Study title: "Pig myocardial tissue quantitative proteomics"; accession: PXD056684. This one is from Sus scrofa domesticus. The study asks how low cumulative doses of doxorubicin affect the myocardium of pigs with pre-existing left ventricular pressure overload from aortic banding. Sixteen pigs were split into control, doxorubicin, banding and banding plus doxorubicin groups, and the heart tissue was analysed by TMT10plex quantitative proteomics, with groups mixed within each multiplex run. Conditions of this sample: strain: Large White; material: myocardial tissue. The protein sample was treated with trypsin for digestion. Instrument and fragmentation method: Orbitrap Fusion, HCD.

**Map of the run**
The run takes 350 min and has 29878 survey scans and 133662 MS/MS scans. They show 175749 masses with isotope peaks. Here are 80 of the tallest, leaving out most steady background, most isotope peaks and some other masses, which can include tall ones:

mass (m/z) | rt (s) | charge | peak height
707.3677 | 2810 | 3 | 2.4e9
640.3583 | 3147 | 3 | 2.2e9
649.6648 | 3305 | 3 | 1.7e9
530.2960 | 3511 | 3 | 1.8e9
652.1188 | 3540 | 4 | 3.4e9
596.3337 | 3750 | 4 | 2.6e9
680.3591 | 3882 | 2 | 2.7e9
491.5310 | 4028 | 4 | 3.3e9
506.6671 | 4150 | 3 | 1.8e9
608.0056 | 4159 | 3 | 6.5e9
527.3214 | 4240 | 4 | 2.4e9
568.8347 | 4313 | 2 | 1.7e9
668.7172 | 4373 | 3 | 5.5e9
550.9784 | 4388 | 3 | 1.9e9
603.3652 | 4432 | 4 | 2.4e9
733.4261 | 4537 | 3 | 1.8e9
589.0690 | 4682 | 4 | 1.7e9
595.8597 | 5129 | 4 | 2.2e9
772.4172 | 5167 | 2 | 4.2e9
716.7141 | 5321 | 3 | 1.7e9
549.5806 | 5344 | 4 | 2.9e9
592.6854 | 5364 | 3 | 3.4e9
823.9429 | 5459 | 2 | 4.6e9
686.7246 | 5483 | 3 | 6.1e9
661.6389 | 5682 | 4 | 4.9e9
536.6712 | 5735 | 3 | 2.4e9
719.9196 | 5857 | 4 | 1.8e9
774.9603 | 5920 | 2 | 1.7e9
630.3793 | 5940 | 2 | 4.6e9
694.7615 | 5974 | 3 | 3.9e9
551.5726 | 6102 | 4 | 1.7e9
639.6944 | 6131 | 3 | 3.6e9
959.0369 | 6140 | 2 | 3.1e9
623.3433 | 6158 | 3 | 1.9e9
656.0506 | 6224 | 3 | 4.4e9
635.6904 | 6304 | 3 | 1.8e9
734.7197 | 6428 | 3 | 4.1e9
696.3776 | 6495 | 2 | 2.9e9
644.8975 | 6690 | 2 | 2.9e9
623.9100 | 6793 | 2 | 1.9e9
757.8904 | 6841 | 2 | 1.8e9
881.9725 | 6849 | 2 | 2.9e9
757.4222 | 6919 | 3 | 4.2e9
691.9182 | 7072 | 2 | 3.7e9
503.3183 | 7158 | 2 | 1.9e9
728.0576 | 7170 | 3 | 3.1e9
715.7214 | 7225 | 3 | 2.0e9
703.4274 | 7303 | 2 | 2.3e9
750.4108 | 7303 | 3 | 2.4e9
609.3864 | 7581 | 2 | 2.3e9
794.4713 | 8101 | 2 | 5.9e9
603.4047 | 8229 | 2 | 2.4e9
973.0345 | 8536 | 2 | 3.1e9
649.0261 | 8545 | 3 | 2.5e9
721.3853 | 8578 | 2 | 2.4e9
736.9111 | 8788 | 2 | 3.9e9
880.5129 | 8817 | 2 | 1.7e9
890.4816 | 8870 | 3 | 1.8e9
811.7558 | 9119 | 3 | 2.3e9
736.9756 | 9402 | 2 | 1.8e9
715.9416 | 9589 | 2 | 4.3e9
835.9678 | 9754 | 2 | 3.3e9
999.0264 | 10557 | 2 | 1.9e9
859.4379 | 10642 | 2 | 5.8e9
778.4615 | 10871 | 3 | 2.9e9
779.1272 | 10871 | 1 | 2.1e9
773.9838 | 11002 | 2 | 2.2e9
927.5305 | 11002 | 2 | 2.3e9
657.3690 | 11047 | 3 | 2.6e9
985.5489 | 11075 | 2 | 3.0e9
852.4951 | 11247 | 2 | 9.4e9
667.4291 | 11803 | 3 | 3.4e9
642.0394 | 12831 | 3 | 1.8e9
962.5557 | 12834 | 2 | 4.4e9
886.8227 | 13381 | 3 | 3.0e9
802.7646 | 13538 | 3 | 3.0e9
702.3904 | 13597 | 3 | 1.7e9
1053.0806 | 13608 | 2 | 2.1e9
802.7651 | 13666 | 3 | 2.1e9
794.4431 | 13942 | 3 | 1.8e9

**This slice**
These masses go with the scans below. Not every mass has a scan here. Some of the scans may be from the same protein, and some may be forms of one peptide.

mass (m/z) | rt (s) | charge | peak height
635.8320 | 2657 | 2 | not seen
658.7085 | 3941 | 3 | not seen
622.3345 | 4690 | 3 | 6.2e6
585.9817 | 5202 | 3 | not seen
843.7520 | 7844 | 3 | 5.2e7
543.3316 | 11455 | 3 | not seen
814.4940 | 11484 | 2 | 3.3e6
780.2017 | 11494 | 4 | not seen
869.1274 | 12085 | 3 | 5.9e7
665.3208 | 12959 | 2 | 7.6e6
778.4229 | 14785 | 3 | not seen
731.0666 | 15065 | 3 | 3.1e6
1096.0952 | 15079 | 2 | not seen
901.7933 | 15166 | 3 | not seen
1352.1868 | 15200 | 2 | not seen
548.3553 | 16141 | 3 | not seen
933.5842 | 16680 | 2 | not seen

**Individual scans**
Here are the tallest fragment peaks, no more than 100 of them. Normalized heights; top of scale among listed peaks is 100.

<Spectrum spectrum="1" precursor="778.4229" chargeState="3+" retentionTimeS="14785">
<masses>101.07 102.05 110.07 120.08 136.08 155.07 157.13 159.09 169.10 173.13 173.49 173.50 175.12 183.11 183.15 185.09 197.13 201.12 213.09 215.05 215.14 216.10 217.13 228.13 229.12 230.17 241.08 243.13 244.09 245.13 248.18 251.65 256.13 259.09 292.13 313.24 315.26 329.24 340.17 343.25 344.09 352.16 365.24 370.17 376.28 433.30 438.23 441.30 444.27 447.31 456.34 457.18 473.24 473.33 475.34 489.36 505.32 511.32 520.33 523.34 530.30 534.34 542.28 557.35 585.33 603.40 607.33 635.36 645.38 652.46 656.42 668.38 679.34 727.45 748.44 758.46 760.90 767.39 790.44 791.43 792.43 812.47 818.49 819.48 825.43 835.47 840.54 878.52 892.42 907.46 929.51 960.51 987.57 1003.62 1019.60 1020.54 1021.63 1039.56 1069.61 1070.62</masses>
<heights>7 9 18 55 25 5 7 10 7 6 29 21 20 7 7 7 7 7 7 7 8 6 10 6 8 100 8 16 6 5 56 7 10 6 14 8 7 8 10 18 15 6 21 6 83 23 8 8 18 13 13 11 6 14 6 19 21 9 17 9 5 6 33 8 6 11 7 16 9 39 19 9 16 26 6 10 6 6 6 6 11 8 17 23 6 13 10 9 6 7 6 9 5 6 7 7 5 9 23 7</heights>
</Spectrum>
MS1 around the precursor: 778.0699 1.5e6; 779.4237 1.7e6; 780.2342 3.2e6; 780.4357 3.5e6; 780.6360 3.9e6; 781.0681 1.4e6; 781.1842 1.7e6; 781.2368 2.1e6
Labelled peaks: y1 +K[TMT6plex] (376.28), y2 +E (505.32), y3 +Y (668.38), y5 +PL (878.52), y17(2+) (1039.56), b2 +[Acetyl]-AA (185.09), b3 +A (256.13), a3 (228.13), immonium Q (101.07), immonium E (102.05), immonium Y (136.08), intact tag (230.17)
Sequence: [Acetyl]-AAAAQLSLTQLSSGNPLYEK[TMT6plex]
Reliability: toss-up

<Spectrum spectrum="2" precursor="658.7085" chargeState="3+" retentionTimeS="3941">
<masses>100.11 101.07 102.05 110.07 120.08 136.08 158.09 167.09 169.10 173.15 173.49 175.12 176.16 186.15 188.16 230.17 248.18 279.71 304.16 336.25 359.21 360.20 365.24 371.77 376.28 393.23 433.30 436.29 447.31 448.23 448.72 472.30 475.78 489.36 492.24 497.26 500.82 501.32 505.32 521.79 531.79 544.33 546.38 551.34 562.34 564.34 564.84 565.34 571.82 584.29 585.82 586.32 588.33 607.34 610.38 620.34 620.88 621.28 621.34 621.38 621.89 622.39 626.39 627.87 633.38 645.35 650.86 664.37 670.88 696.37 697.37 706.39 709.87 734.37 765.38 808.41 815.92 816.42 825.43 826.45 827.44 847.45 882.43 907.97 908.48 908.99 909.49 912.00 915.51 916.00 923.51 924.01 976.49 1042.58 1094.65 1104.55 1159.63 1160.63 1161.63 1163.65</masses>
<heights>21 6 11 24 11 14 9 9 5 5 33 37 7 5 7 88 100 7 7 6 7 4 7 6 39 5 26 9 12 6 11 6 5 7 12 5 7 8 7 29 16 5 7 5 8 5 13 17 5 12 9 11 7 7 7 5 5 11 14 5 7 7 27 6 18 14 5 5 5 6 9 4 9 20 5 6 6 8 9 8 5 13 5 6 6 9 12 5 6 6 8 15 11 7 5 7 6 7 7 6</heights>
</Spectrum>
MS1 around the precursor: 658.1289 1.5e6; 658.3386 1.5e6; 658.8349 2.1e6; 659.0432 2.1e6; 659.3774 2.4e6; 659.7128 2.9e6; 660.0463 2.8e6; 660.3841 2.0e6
Labelled peaks: y1 +K[TMT6plex] (376.28), y2 +G (433.30), y3 +E (562.34), y4 +A (633.38), b7 (1042.58), b7(2+) (521.79), b8(2+) +Q (585.82), b9(2+) +A (621.34), b10(2+) +V (670.88), b11(2+) +A (706.39), y3-18 (544.33), immonium Q (101.07), immonium E (102.05), intact tag (230.17), b8(2+)+i (586.32)
Sequence: [TMT6plex]-LAREEVDQAVAEGK[TMT6plex] selected as M+1
Reliability: near certain

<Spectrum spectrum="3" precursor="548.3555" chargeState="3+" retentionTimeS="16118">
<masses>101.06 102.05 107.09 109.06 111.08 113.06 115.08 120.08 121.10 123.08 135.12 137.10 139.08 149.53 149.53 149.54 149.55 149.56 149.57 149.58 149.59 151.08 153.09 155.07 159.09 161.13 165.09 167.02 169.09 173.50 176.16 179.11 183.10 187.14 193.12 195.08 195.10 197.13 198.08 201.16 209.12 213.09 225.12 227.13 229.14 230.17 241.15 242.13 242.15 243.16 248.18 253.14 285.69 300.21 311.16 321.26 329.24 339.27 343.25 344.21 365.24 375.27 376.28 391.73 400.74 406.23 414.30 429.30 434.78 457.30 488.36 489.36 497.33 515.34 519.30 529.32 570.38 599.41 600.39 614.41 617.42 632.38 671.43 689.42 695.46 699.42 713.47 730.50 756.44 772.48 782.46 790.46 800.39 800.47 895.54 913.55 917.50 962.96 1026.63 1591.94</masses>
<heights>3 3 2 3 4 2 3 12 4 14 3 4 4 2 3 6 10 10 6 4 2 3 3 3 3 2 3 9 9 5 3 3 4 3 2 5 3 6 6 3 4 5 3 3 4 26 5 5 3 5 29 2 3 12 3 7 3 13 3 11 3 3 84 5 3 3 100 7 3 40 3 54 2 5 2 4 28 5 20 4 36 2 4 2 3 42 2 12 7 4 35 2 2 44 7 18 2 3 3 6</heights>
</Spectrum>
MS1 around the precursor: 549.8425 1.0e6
Labelled peaks: y1 +K[TMT6plex] (376.28), y2 +I (489.36), y3 +Q (617.42), y4 +L (730.50), b1 +[TMT6plex]-N (344.21), b2 +I (457.30), b3 +L (570.38), b4 +E (699.42), b5 +T (800.47), b6 +L (913.55), b7 +L (1026.63), y3-18 (599.41), y3-17 (600.39), y4-17 (713.47), b5-18 (782.46), b6-18 (895.54), a2 (429.30), a4 (671.43), a5 (772.48), internal LQ (242.15), immonium E (102.05), intact tag (230.17)
Sequence: [TMT6plex]-NILETLLQIK[TMT6plex]
Reliability: near certain

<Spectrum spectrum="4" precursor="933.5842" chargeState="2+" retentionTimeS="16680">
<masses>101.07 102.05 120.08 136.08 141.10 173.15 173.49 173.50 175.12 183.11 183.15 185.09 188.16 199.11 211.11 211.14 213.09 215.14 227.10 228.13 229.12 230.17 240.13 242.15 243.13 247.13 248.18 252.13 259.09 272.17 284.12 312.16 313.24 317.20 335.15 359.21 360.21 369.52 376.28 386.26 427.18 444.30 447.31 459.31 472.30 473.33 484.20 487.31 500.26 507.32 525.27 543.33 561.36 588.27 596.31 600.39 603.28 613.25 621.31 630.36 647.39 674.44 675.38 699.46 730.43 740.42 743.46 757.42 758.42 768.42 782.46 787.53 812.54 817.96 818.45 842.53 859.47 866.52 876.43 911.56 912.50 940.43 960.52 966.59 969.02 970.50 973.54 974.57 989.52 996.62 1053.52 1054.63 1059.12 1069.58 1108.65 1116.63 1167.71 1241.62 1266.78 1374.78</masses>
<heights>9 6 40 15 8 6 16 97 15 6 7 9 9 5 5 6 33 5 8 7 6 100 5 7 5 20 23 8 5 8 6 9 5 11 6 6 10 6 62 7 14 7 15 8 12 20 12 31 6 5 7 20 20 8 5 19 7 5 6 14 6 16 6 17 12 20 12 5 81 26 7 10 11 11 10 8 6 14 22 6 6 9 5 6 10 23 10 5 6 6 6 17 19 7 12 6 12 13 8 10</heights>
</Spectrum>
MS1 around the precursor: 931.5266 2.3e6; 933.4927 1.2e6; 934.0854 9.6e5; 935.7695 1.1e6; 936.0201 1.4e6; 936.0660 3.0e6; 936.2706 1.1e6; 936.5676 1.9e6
Labelled peaks: y1 +R (175.12), y2 +P (272.17), y10 (1054.63), y11 +L (1167.71), y12 +V (1266.78), b1 +[TMT6plex]-S (317.20), b3 +GL (487.31), b4 +L (600.39), b5 +V (699.46), b6 +L (812.54), b8-18 (996.62), a3 (459.31), intact tag (230.17)
Sequence: [TMT6plex]-SGLLVLTTPLASLVPR
Reliability: very likely

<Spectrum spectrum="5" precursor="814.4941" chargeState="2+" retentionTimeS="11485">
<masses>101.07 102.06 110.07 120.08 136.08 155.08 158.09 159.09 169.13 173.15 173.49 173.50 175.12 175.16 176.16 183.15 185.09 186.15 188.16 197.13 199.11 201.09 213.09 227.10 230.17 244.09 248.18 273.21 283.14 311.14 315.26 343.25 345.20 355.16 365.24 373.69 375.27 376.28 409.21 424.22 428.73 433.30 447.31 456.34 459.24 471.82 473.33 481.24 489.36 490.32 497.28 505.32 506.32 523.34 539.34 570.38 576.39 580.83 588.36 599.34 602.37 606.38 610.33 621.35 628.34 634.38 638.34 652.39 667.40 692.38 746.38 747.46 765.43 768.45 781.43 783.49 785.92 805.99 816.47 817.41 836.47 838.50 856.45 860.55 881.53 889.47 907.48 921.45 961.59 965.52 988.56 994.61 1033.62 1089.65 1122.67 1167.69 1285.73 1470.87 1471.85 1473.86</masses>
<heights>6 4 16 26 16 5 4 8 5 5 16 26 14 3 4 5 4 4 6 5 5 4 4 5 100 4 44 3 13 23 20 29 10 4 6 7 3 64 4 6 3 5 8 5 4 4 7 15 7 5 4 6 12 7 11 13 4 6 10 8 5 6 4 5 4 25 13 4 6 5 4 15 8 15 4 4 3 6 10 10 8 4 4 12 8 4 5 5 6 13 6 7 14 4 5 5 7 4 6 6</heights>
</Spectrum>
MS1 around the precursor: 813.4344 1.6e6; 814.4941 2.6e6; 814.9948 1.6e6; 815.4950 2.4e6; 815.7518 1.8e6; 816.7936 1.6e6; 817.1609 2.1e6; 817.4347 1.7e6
Labelled peaks: y1 +K[TMT6plex] (376.28), y2 +Y (539.34), y3 +Q (667.40), y4 +T (768.45), y5 +L (881.53), y6 +L (994.61), y7 +Q (1122.67), y8 +Y (1285.73), b1 +[TMT6plex]-L (343.25), b2 +Y (506.32), b3 +Q (634.38), b4 +L (747.46), b5 +L (860.55), b6 +T (961.59), b7 +Q (1089.65), a1 (315.26), a3 (606.38), p-17(2+) (805.99), immonium Q (101.07), immonium Y (136.08), intact tag (230.17)
Sequence: [TMT6plex]-LYQLLTQYK[TMT6plex]
Reliability: near certain

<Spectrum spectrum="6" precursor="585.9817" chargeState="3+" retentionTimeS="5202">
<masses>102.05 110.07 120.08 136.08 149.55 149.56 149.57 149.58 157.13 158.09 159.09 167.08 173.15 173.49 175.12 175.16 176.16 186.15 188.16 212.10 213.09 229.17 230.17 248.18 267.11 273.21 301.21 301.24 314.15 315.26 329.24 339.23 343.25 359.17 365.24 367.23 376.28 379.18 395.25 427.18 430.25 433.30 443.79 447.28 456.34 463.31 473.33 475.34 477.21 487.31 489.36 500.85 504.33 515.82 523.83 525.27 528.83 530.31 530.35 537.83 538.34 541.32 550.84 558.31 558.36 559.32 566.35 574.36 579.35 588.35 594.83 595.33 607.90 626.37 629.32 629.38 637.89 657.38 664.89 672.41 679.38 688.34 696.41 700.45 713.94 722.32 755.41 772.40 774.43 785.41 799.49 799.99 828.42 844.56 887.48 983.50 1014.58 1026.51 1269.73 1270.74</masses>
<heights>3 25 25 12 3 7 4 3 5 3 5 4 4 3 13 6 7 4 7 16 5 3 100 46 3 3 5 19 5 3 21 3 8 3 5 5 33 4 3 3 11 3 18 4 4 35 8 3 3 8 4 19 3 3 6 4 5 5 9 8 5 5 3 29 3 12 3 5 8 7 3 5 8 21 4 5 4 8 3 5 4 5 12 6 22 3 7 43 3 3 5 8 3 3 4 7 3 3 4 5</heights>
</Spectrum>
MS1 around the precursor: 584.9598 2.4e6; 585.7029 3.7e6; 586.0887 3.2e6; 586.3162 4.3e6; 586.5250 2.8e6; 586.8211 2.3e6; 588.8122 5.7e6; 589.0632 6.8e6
Labelled peaks: y1 +K[TMT6plex] (376.28), y2 +S (463.31), y3 +Y (626.37), y5 +NF (887.48), b1 +[TMT6plex]-A (301.21), b2 +E (430.25), b3 +Q (558.31), b4 +V (657.38), b5 +D (772.40), b7 +PN (983.50), a1 (273.21), a3 (530.31), a4 (629.38), internal PNF (359.17), immonium E (102.05), immonium F (120.08), immonium Y (136.08), intact tag (230.17)
Sequence: [TMT6plex]-AEQVDPNFYSK[TMT6plex]
Reliability: near certain

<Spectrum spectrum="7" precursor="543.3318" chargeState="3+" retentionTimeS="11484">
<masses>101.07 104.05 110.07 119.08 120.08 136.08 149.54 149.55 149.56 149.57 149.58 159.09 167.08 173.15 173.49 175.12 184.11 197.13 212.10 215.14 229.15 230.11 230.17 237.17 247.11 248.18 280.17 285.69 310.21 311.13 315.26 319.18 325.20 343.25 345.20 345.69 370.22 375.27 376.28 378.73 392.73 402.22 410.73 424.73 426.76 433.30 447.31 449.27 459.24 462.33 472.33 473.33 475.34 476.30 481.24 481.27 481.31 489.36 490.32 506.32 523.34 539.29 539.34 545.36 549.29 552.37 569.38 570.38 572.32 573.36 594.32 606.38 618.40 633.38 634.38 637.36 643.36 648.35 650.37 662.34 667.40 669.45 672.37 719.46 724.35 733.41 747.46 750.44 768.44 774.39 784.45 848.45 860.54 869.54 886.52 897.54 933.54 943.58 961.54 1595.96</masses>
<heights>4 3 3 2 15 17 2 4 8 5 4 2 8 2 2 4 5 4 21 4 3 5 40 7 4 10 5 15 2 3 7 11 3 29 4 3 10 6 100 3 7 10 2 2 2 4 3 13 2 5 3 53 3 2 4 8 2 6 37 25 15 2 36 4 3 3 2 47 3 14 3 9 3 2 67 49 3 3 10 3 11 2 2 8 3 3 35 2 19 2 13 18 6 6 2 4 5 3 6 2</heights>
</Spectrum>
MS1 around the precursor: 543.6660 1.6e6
Same neutral mass as scan 5, at another charge and at about the same time. Recurring here: scan 5's b2, b3, b4, b5, y1, y2, y3 and y4.
Labelled peaks: y1 +K[TMT6plex] (376.28), y2 +Y (539.34), y3 +Q (667.40), y4 +T (768.44), b1 +[TMT6plex]-L (343.25), b2 +Y (506.32), b3 +Q (634.38), b4 +L (747.46), b5 +L (860.54), y3-17 (650.37), y4-18 (750.44), b6-18 (943.58), a1 (315.26), a3 (606.38), a4 (719.46), immonium Q (101.07), immonium Y (136.08), intact tag (230.17)
Sequence: [TMT6plex]-LYQLLTQYK[TMT6plex]
Reliability: near certain

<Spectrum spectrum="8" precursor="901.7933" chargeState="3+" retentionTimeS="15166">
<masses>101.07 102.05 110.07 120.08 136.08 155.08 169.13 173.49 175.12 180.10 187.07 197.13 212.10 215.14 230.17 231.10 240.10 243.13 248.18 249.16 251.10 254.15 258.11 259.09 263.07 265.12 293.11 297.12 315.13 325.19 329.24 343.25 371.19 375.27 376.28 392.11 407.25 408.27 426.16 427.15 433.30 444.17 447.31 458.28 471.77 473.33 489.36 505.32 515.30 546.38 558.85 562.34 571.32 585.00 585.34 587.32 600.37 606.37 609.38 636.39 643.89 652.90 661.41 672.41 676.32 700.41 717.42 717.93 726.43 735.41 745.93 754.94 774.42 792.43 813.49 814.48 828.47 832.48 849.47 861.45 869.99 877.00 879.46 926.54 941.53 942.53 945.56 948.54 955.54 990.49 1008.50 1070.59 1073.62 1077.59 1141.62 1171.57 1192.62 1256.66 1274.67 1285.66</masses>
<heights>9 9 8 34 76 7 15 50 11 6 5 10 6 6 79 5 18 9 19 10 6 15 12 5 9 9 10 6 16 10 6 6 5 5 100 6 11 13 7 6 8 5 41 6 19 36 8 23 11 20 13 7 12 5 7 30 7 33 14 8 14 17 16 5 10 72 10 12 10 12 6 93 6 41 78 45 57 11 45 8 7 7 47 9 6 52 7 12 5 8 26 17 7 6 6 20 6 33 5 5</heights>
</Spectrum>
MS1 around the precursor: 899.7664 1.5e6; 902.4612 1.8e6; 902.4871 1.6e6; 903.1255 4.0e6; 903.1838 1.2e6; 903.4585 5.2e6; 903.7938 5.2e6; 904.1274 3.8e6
Labelled peaks: y1 +K[TMT6plex] (376.28), y2 +E (505.32), y3 +T (606.37), y4 +E (735.41), y5 +G (792.43), y6 +S (879.46), y7 +E (1008.50), y8 +Y (1171.57), b1 +[TMT6plex]-V (329.24), b2 +E (458.28), b3 +E (587.32), b4 +I (700.41), b5 +L (813.49), b6 +E (942.53), b7 +Q (1070.59), b8 +A (1141.62), b9 +D (1256.66), y5-18 (774.42), y6-18 (861.45), y7-18 (990.49), a4 (672.41), internal QAD (315.13), internal LEQ (371.19), internal EQAD (444.17), immonium Q (101.07), immonium E (102.05), immonium Y (136.08), intact tag (230.17)
Sequence: [TMT6plex]-VEEILEQADYLYESGETEK[TMT6plex]
Reliability: near certain

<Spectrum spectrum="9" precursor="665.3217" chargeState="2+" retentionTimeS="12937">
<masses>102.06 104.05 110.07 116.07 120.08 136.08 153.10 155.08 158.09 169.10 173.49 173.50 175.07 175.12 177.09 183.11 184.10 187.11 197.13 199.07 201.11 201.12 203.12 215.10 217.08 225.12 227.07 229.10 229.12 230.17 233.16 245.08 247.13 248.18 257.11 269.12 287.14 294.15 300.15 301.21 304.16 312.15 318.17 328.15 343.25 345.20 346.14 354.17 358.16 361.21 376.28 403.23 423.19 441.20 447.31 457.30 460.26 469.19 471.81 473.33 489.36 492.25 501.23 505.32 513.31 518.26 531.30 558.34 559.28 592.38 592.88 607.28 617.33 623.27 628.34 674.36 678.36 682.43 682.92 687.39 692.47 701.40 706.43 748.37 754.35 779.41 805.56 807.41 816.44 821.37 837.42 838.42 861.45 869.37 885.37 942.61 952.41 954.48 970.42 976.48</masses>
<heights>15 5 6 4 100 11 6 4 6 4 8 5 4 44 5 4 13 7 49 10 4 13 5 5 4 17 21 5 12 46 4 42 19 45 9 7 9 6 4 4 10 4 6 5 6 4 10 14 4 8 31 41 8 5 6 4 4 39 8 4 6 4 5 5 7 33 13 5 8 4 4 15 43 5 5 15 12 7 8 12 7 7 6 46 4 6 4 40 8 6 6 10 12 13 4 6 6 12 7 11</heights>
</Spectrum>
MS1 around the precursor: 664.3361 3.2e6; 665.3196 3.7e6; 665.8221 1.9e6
Labelled peaks: no ion series assigned
Sequence: unknown

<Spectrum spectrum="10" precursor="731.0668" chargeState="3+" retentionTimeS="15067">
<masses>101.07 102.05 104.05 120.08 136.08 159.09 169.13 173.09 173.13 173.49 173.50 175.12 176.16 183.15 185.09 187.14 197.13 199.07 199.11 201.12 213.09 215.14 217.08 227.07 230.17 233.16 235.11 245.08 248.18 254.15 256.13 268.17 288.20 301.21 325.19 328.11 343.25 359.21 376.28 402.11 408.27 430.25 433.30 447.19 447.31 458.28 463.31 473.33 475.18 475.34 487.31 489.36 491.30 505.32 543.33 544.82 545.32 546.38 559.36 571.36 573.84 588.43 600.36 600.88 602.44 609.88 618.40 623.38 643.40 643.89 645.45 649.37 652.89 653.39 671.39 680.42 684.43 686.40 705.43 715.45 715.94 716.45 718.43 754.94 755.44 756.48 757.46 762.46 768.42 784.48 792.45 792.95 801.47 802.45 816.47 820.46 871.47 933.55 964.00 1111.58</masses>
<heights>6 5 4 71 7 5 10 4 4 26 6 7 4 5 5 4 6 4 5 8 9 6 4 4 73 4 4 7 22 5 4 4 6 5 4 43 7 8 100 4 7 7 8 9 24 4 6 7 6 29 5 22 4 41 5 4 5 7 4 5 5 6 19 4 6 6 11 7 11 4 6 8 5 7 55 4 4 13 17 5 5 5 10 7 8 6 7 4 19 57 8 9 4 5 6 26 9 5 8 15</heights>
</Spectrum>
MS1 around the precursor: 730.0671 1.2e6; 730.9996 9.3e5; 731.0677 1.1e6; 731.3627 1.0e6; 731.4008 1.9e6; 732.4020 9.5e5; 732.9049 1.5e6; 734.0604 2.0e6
Labelled peaks: y1 +K[TMT6plex] (376.28), y2 +E (505.32), y3 +L (618.40), y4 +S (705.43), y5 +D (820.46), y6 +I (933.55), b1 +[TMT6plex]-A (301.21), b2 +E (430.25), b3 +L (543.33), b4 +G (600.36), b5 +A (671.39), b6 +L (784.48), b9 +PDD (1111.58), y2-18 (487.31), y5-18 (802.45), y6-18(2+) (458.28), a5 (643.40), a6 (756.48), internal PDD (328.11), internal PDDF (475.18), immonium E (102.05), immonium F (120.08), intact tag (230.17)
Sequence: [TMT6plex]-AELGALPDDFIDSLEK[TMT6plex]
Reliability: near certain

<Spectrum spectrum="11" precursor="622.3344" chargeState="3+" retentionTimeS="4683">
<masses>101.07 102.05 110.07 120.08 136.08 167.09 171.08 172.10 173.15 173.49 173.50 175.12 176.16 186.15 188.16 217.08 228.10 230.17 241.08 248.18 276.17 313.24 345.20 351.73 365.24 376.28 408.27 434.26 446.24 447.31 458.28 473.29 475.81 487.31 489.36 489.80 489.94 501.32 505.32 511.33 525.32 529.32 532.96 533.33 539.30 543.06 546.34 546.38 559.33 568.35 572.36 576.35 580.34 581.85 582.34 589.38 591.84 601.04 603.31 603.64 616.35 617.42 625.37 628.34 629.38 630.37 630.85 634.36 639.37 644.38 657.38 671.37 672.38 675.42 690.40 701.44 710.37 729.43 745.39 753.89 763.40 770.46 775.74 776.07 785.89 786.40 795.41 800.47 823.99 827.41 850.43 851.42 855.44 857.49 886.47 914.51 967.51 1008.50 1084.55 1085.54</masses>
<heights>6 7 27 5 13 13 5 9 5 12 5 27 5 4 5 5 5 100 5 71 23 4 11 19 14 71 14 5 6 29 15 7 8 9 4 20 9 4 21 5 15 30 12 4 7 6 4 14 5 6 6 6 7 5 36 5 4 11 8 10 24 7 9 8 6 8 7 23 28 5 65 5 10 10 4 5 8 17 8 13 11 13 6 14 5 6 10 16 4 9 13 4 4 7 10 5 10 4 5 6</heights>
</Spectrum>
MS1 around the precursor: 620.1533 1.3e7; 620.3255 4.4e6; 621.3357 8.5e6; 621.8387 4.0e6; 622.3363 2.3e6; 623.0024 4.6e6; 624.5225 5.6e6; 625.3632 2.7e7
Labelled peaks: y1 +K[TMT6plex] (376.28), y2 +E (505.32), y3 +E (634.36), y4 +E (763.40), y5 +S (850.43), y7 +GT (1008.50), b1 +[TMT6plex]-D (345.20), b2 +I (458.28), b3 +A (529.32), b4 +Q (657.38), b5 +L (770.46), b6 +S (857.49), b7 +G (914.51), y2-18 (487.31), y3-18 (616.35), y4-18 (745.39), b4-18 (639.37), a3 (501.32), a4 (629.38), immonium Q (101.07), immonium E (102.05), intact tag (230.17)
Sequence: [TMT6plex]-DIAQLSGTSEEEK[TMT6plex]
Reliability: near certain

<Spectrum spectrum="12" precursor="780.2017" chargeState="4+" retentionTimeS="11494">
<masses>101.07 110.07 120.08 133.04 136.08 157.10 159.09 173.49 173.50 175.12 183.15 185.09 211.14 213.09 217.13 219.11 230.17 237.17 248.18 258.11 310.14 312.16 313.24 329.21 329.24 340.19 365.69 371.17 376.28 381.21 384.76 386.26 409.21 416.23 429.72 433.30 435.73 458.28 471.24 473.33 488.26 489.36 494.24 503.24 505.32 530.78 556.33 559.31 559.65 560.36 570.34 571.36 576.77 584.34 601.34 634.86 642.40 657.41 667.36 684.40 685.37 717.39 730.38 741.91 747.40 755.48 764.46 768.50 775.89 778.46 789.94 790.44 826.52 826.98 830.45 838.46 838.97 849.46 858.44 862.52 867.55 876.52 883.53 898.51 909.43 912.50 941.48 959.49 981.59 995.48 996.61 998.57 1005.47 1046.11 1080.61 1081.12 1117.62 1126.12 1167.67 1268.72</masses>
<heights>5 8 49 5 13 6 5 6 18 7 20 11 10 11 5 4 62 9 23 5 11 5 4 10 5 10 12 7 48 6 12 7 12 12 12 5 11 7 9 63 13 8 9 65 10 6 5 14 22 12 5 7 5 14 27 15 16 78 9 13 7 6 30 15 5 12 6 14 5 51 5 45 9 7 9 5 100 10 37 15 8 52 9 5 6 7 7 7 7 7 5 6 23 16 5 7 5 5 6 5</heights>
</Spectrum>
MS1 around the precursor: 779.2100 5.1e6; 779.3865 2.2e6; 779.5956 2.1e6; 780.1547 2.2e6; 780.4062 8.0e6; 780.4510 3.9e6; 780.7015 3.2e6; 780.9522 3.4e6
Labelled peaks: y1 +K[TMT6plex] (376.28), y2 +P (473.33), y2(2+) (237.17), y3 +S (560.36), y4 +P (657.41), y4(2+) (329.21), y6 +PL (867.55), b1 +[TMT6plex]-V (329.24), b2 +E (458.28), b3 +L (571.36), b4 +A (642.40), b5 +L (755.48), b6 +A (826.52), b8 +GD (998.57), b11(2+) +EAK[TMT6plex] (778.46), b12(2+) +P (826.98), b13(2+) +V (876.52), b15(2+) +PL (981.59), b16(2+) +E (1046.11), b17(2+) +C[Carbamidomethyl] (1126.12), b17-17(2+) (1117.62), internal PLE (340.19), internal C[Carbamidomethyl]PL (371.17), immonium C(cam) (133.04), intact tag (230.17)
Sequence: [TMT6plex]-VELALAGDEAK[TMT6plex]PVPLEC[Carbamidomethyl]PLPSPK[TMT6plex]
Reliability: near certain

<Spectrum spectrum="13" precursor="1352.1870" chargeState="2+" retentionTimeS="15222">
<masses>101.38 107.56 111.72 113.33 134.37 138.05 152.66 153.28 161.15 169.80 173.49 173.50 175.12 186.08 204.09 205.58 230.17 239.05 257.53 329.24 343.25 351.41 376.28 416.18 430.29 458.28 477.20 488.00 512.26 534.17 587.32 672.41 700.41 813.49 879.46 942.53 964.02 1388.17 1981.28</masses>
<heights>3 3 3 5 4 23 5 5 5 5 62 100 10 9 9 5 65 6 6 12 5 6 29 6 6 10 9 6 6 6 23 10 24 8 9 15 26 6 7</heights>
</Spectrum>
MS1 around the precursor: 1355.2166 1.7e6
The same neutral mass as scan 8, in a different charge state. The peaks in common include that scan's b1, b2, b3, b4, b5, b6, y1 and y6.
Labelled peaks: y1 +K[TMT6plex] (376.28), y6 (879.46), b1 +[TMT6plex]-V (329.24), b2 +E (458.28), b3 +E (587.32), b4 +I (700.41), b5 +L (813.49), b6 +E (942.53), a2 (430.29), a4 (672.41), intact tag (230.17)
Sequence: [TMT6plex]-VEEILEQADYLYESGETEK[TMT6plex]
Reliability: very likely

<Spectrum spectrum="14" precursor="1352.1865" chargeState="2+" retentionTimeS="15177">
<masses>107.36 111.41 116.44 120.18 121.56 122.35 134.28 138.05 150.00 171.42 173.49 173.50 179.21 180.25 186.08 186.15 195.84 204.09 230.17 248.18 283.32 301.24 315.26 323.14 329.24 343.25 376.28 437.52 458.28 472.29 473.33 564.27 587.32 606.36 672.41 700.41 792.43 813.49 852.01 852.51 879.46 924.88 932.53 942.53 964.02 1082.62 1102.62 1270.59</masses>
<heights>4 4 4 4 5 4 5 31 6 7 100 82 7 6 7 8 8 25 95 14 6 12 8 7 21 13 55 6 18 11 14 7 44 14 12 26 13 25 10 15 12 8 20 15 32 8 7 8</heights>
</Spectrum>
The same neutral mass as scan 8, at another charge and at about the same time. The peaks in common include scan 8's b3, b4, b5, b6, y1, y3, y5 and y6.
Labelled peaks: y1 +K[TMT6plex] (376.28), y3 +TE (606.36), y5 +GE (792.43), y6 +S (879.46), b1 +[TMT6plex]-V (329.24), b2 +E (458.28), b3 +E (587.32), b4 +I (700.41), b5 +L (813.49), b6 +E (942.53), a1 (301.24), a4 (672.41), intact tag (230.17)
Sequence: [TMT6plex]-VEEILEQADYLYESGETEK[TMT6plex]
Reliability: near certain

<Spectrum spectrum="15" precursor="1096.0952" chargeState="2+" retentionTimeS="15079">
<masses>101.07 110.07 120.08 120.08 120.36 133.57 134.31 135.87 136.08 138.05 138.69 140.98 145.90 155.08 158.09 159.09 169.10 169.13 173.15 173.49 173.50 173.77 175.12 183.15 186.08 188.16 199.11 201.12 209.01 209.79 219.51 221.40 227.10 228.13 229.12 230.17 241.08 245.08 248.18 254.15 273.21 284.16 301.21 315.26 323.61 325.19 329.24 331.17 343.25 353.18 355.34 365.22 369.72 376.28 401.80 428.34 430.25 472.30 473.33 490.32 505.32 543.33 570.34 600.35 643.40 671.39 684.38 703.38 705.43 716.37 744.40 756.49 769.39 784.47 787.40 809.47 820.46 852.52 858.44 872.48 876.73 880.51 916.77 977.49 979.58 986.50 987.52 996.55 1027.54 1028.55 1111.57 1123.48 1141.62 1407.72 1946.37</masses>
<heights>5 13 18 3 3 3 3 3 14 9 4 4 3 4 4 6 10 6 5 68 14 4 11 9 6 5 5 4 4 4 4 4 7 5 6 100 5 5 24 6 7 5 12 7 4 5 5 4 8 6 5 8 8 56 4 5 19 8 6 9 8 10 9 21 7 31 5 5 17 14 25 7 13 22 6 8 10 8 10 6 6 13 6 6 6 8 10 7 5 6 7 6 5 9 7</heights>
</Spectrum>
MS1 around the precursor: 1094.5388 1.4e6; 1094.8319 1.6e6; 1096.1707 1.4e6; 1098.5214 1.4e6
The same neutral mass as scan 10, at another charge and at about the same time. Shared peaks include scan 10's b4, b5, b6, b9, y1, y2, y4 and y5.
Labelled peaks: y1 +K[TMT6plex] (376.28), y2 +E (505.32), y4 +SL (705.43), y5 +D (820.46), y10 (1407.72), b1 +[TMT6plex]-A (301.21), b2 +E (430.25), b3 +L (543.33), b4 +G (600.35), b5 +A (671.39), b6 +L (784.47), b8 +PD (996.55), b9 +D (1111.57), a1 (273.21), a5 (643.40), immonium F (120.08), intact tag (230.17)
Sequence: [TMT6plex]-AELGALPDDFIDSLEK[TMT6plex]
Reliability: near certain

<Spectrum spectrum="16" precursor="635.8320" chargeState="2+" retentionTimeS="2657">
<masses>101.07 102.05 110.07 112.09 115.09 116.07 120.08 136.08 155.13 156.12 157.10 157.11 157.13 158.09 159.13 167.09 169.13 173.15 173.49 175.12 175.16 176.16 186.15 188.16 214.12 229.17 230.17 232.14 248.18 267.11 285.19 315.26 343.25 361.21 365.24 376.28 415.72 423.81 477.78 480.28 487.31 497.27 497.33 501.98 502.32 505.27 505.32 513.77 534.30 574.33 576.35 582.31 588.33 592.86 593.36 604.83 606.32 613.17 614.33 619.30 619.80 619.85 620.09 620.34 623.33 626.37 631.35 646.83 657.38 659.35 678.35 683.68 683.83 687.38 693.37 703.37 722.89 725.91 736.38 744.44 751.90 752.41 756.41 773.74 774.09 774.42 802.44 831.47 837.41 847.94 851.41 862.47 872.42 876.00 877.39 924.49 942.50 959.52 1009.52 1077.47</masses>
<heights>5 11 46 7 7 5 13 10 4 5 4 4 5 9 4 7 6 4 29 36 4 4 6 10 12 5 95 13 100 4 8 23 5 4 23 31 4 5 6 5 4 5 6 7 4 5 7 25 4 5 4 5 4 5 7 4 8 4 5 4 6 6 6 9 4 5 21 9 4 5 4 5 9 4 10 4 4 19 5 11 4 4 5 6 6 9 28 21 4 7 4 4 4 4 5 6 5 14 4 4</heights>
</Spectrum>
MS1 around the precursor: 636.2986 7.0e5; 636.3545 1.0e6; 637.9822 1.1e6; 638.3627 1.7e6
Labelled peaks: no ion series assigned
Sequence: not identified

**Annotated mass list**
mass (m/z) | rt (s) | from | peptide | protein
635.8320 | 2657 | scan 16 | unlabelled | -
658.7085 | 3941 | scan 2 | [TMT6plex]-LAREEVDQAVAEGK[TMT6plex] selected as M+1 | COASY
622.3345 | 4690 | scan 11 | [TMT6plex]-DIAQLSGTSEEEK[TMT6plex] | RMDN1
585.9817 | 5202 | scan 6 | [TMT6plex]-AEQVDPNFYSK[TMT6plex] | RMDN1
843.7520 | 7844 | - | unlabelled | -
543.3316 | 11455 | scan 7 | [TMT6plex]-LYQLLTQYK[TMT6plex] | RMDN1
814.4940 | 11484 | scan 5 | [TMT6plex]-LYQLLTQYK[TMT6plex] | RMDN1
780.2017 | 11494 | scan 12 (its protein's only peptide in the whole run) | [TMT6plex]-VELALAGDEAK[TMT6plex]PVPLEC[Carbamidomethyl]PLPSPK[TMT6plex] | AKAP1 (rests on one peptide)
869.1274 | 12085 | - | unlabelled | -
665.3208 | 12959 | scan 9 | unlabelled | -
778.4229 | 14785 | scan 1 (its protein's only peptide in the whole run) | [Acetyl]-AAAAQLSLTQLSSGNPLYEK[TMT6plex] (uncertain) | Epidermal growth factor receptor substrate 15 (A0A480YY65), if the peptide is right (rests on one peptide)
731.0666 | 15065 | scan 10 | [TMT6plex]-AELGALPDDFIDSLEK[TMT6plex] | Neurolysin, mitochondrial (A0A8D1NT76)
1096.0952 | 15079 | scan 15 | [TMT6plex]-AELGALPDDFIDSLEK[TMT6plex] | Neurolysin, mitochondrial (A0A8D1NT76)
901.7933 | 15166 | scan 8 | [TMT6plex]-VEEILEQADYLYESGETEK[TMT6plex] | RMDN1
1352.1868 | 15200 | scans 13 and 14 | [TMT6plex]-VEEILEQADYLYESGETEK[TMT6plex] | RMDN1
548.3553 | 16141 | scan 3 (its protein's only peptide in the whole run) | [TMT6plex]-NILETLLQIK[TMT6plex] | MRPS35 (rests on one peptide)
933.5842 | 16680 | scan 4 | [TMT6plex]-SGLLVLTTPLASLVPR | COASY

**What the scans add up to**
- Scans 2 and 4: 2 peptides of Bifunctional coenzyme A synthase (COASY, Q8MIR4). These scans cover residues 6-21 and 450-463 of its 562 residues.
- Scans 5, 6, 7, 8, 11, 13 and 14: 4 peptides of Regulator of microtubule dynamics protein 1 (RMDN1, A0A8D1TV70). These scans cover residues 86-113, 130-142 and 275-285 of its 338 residues.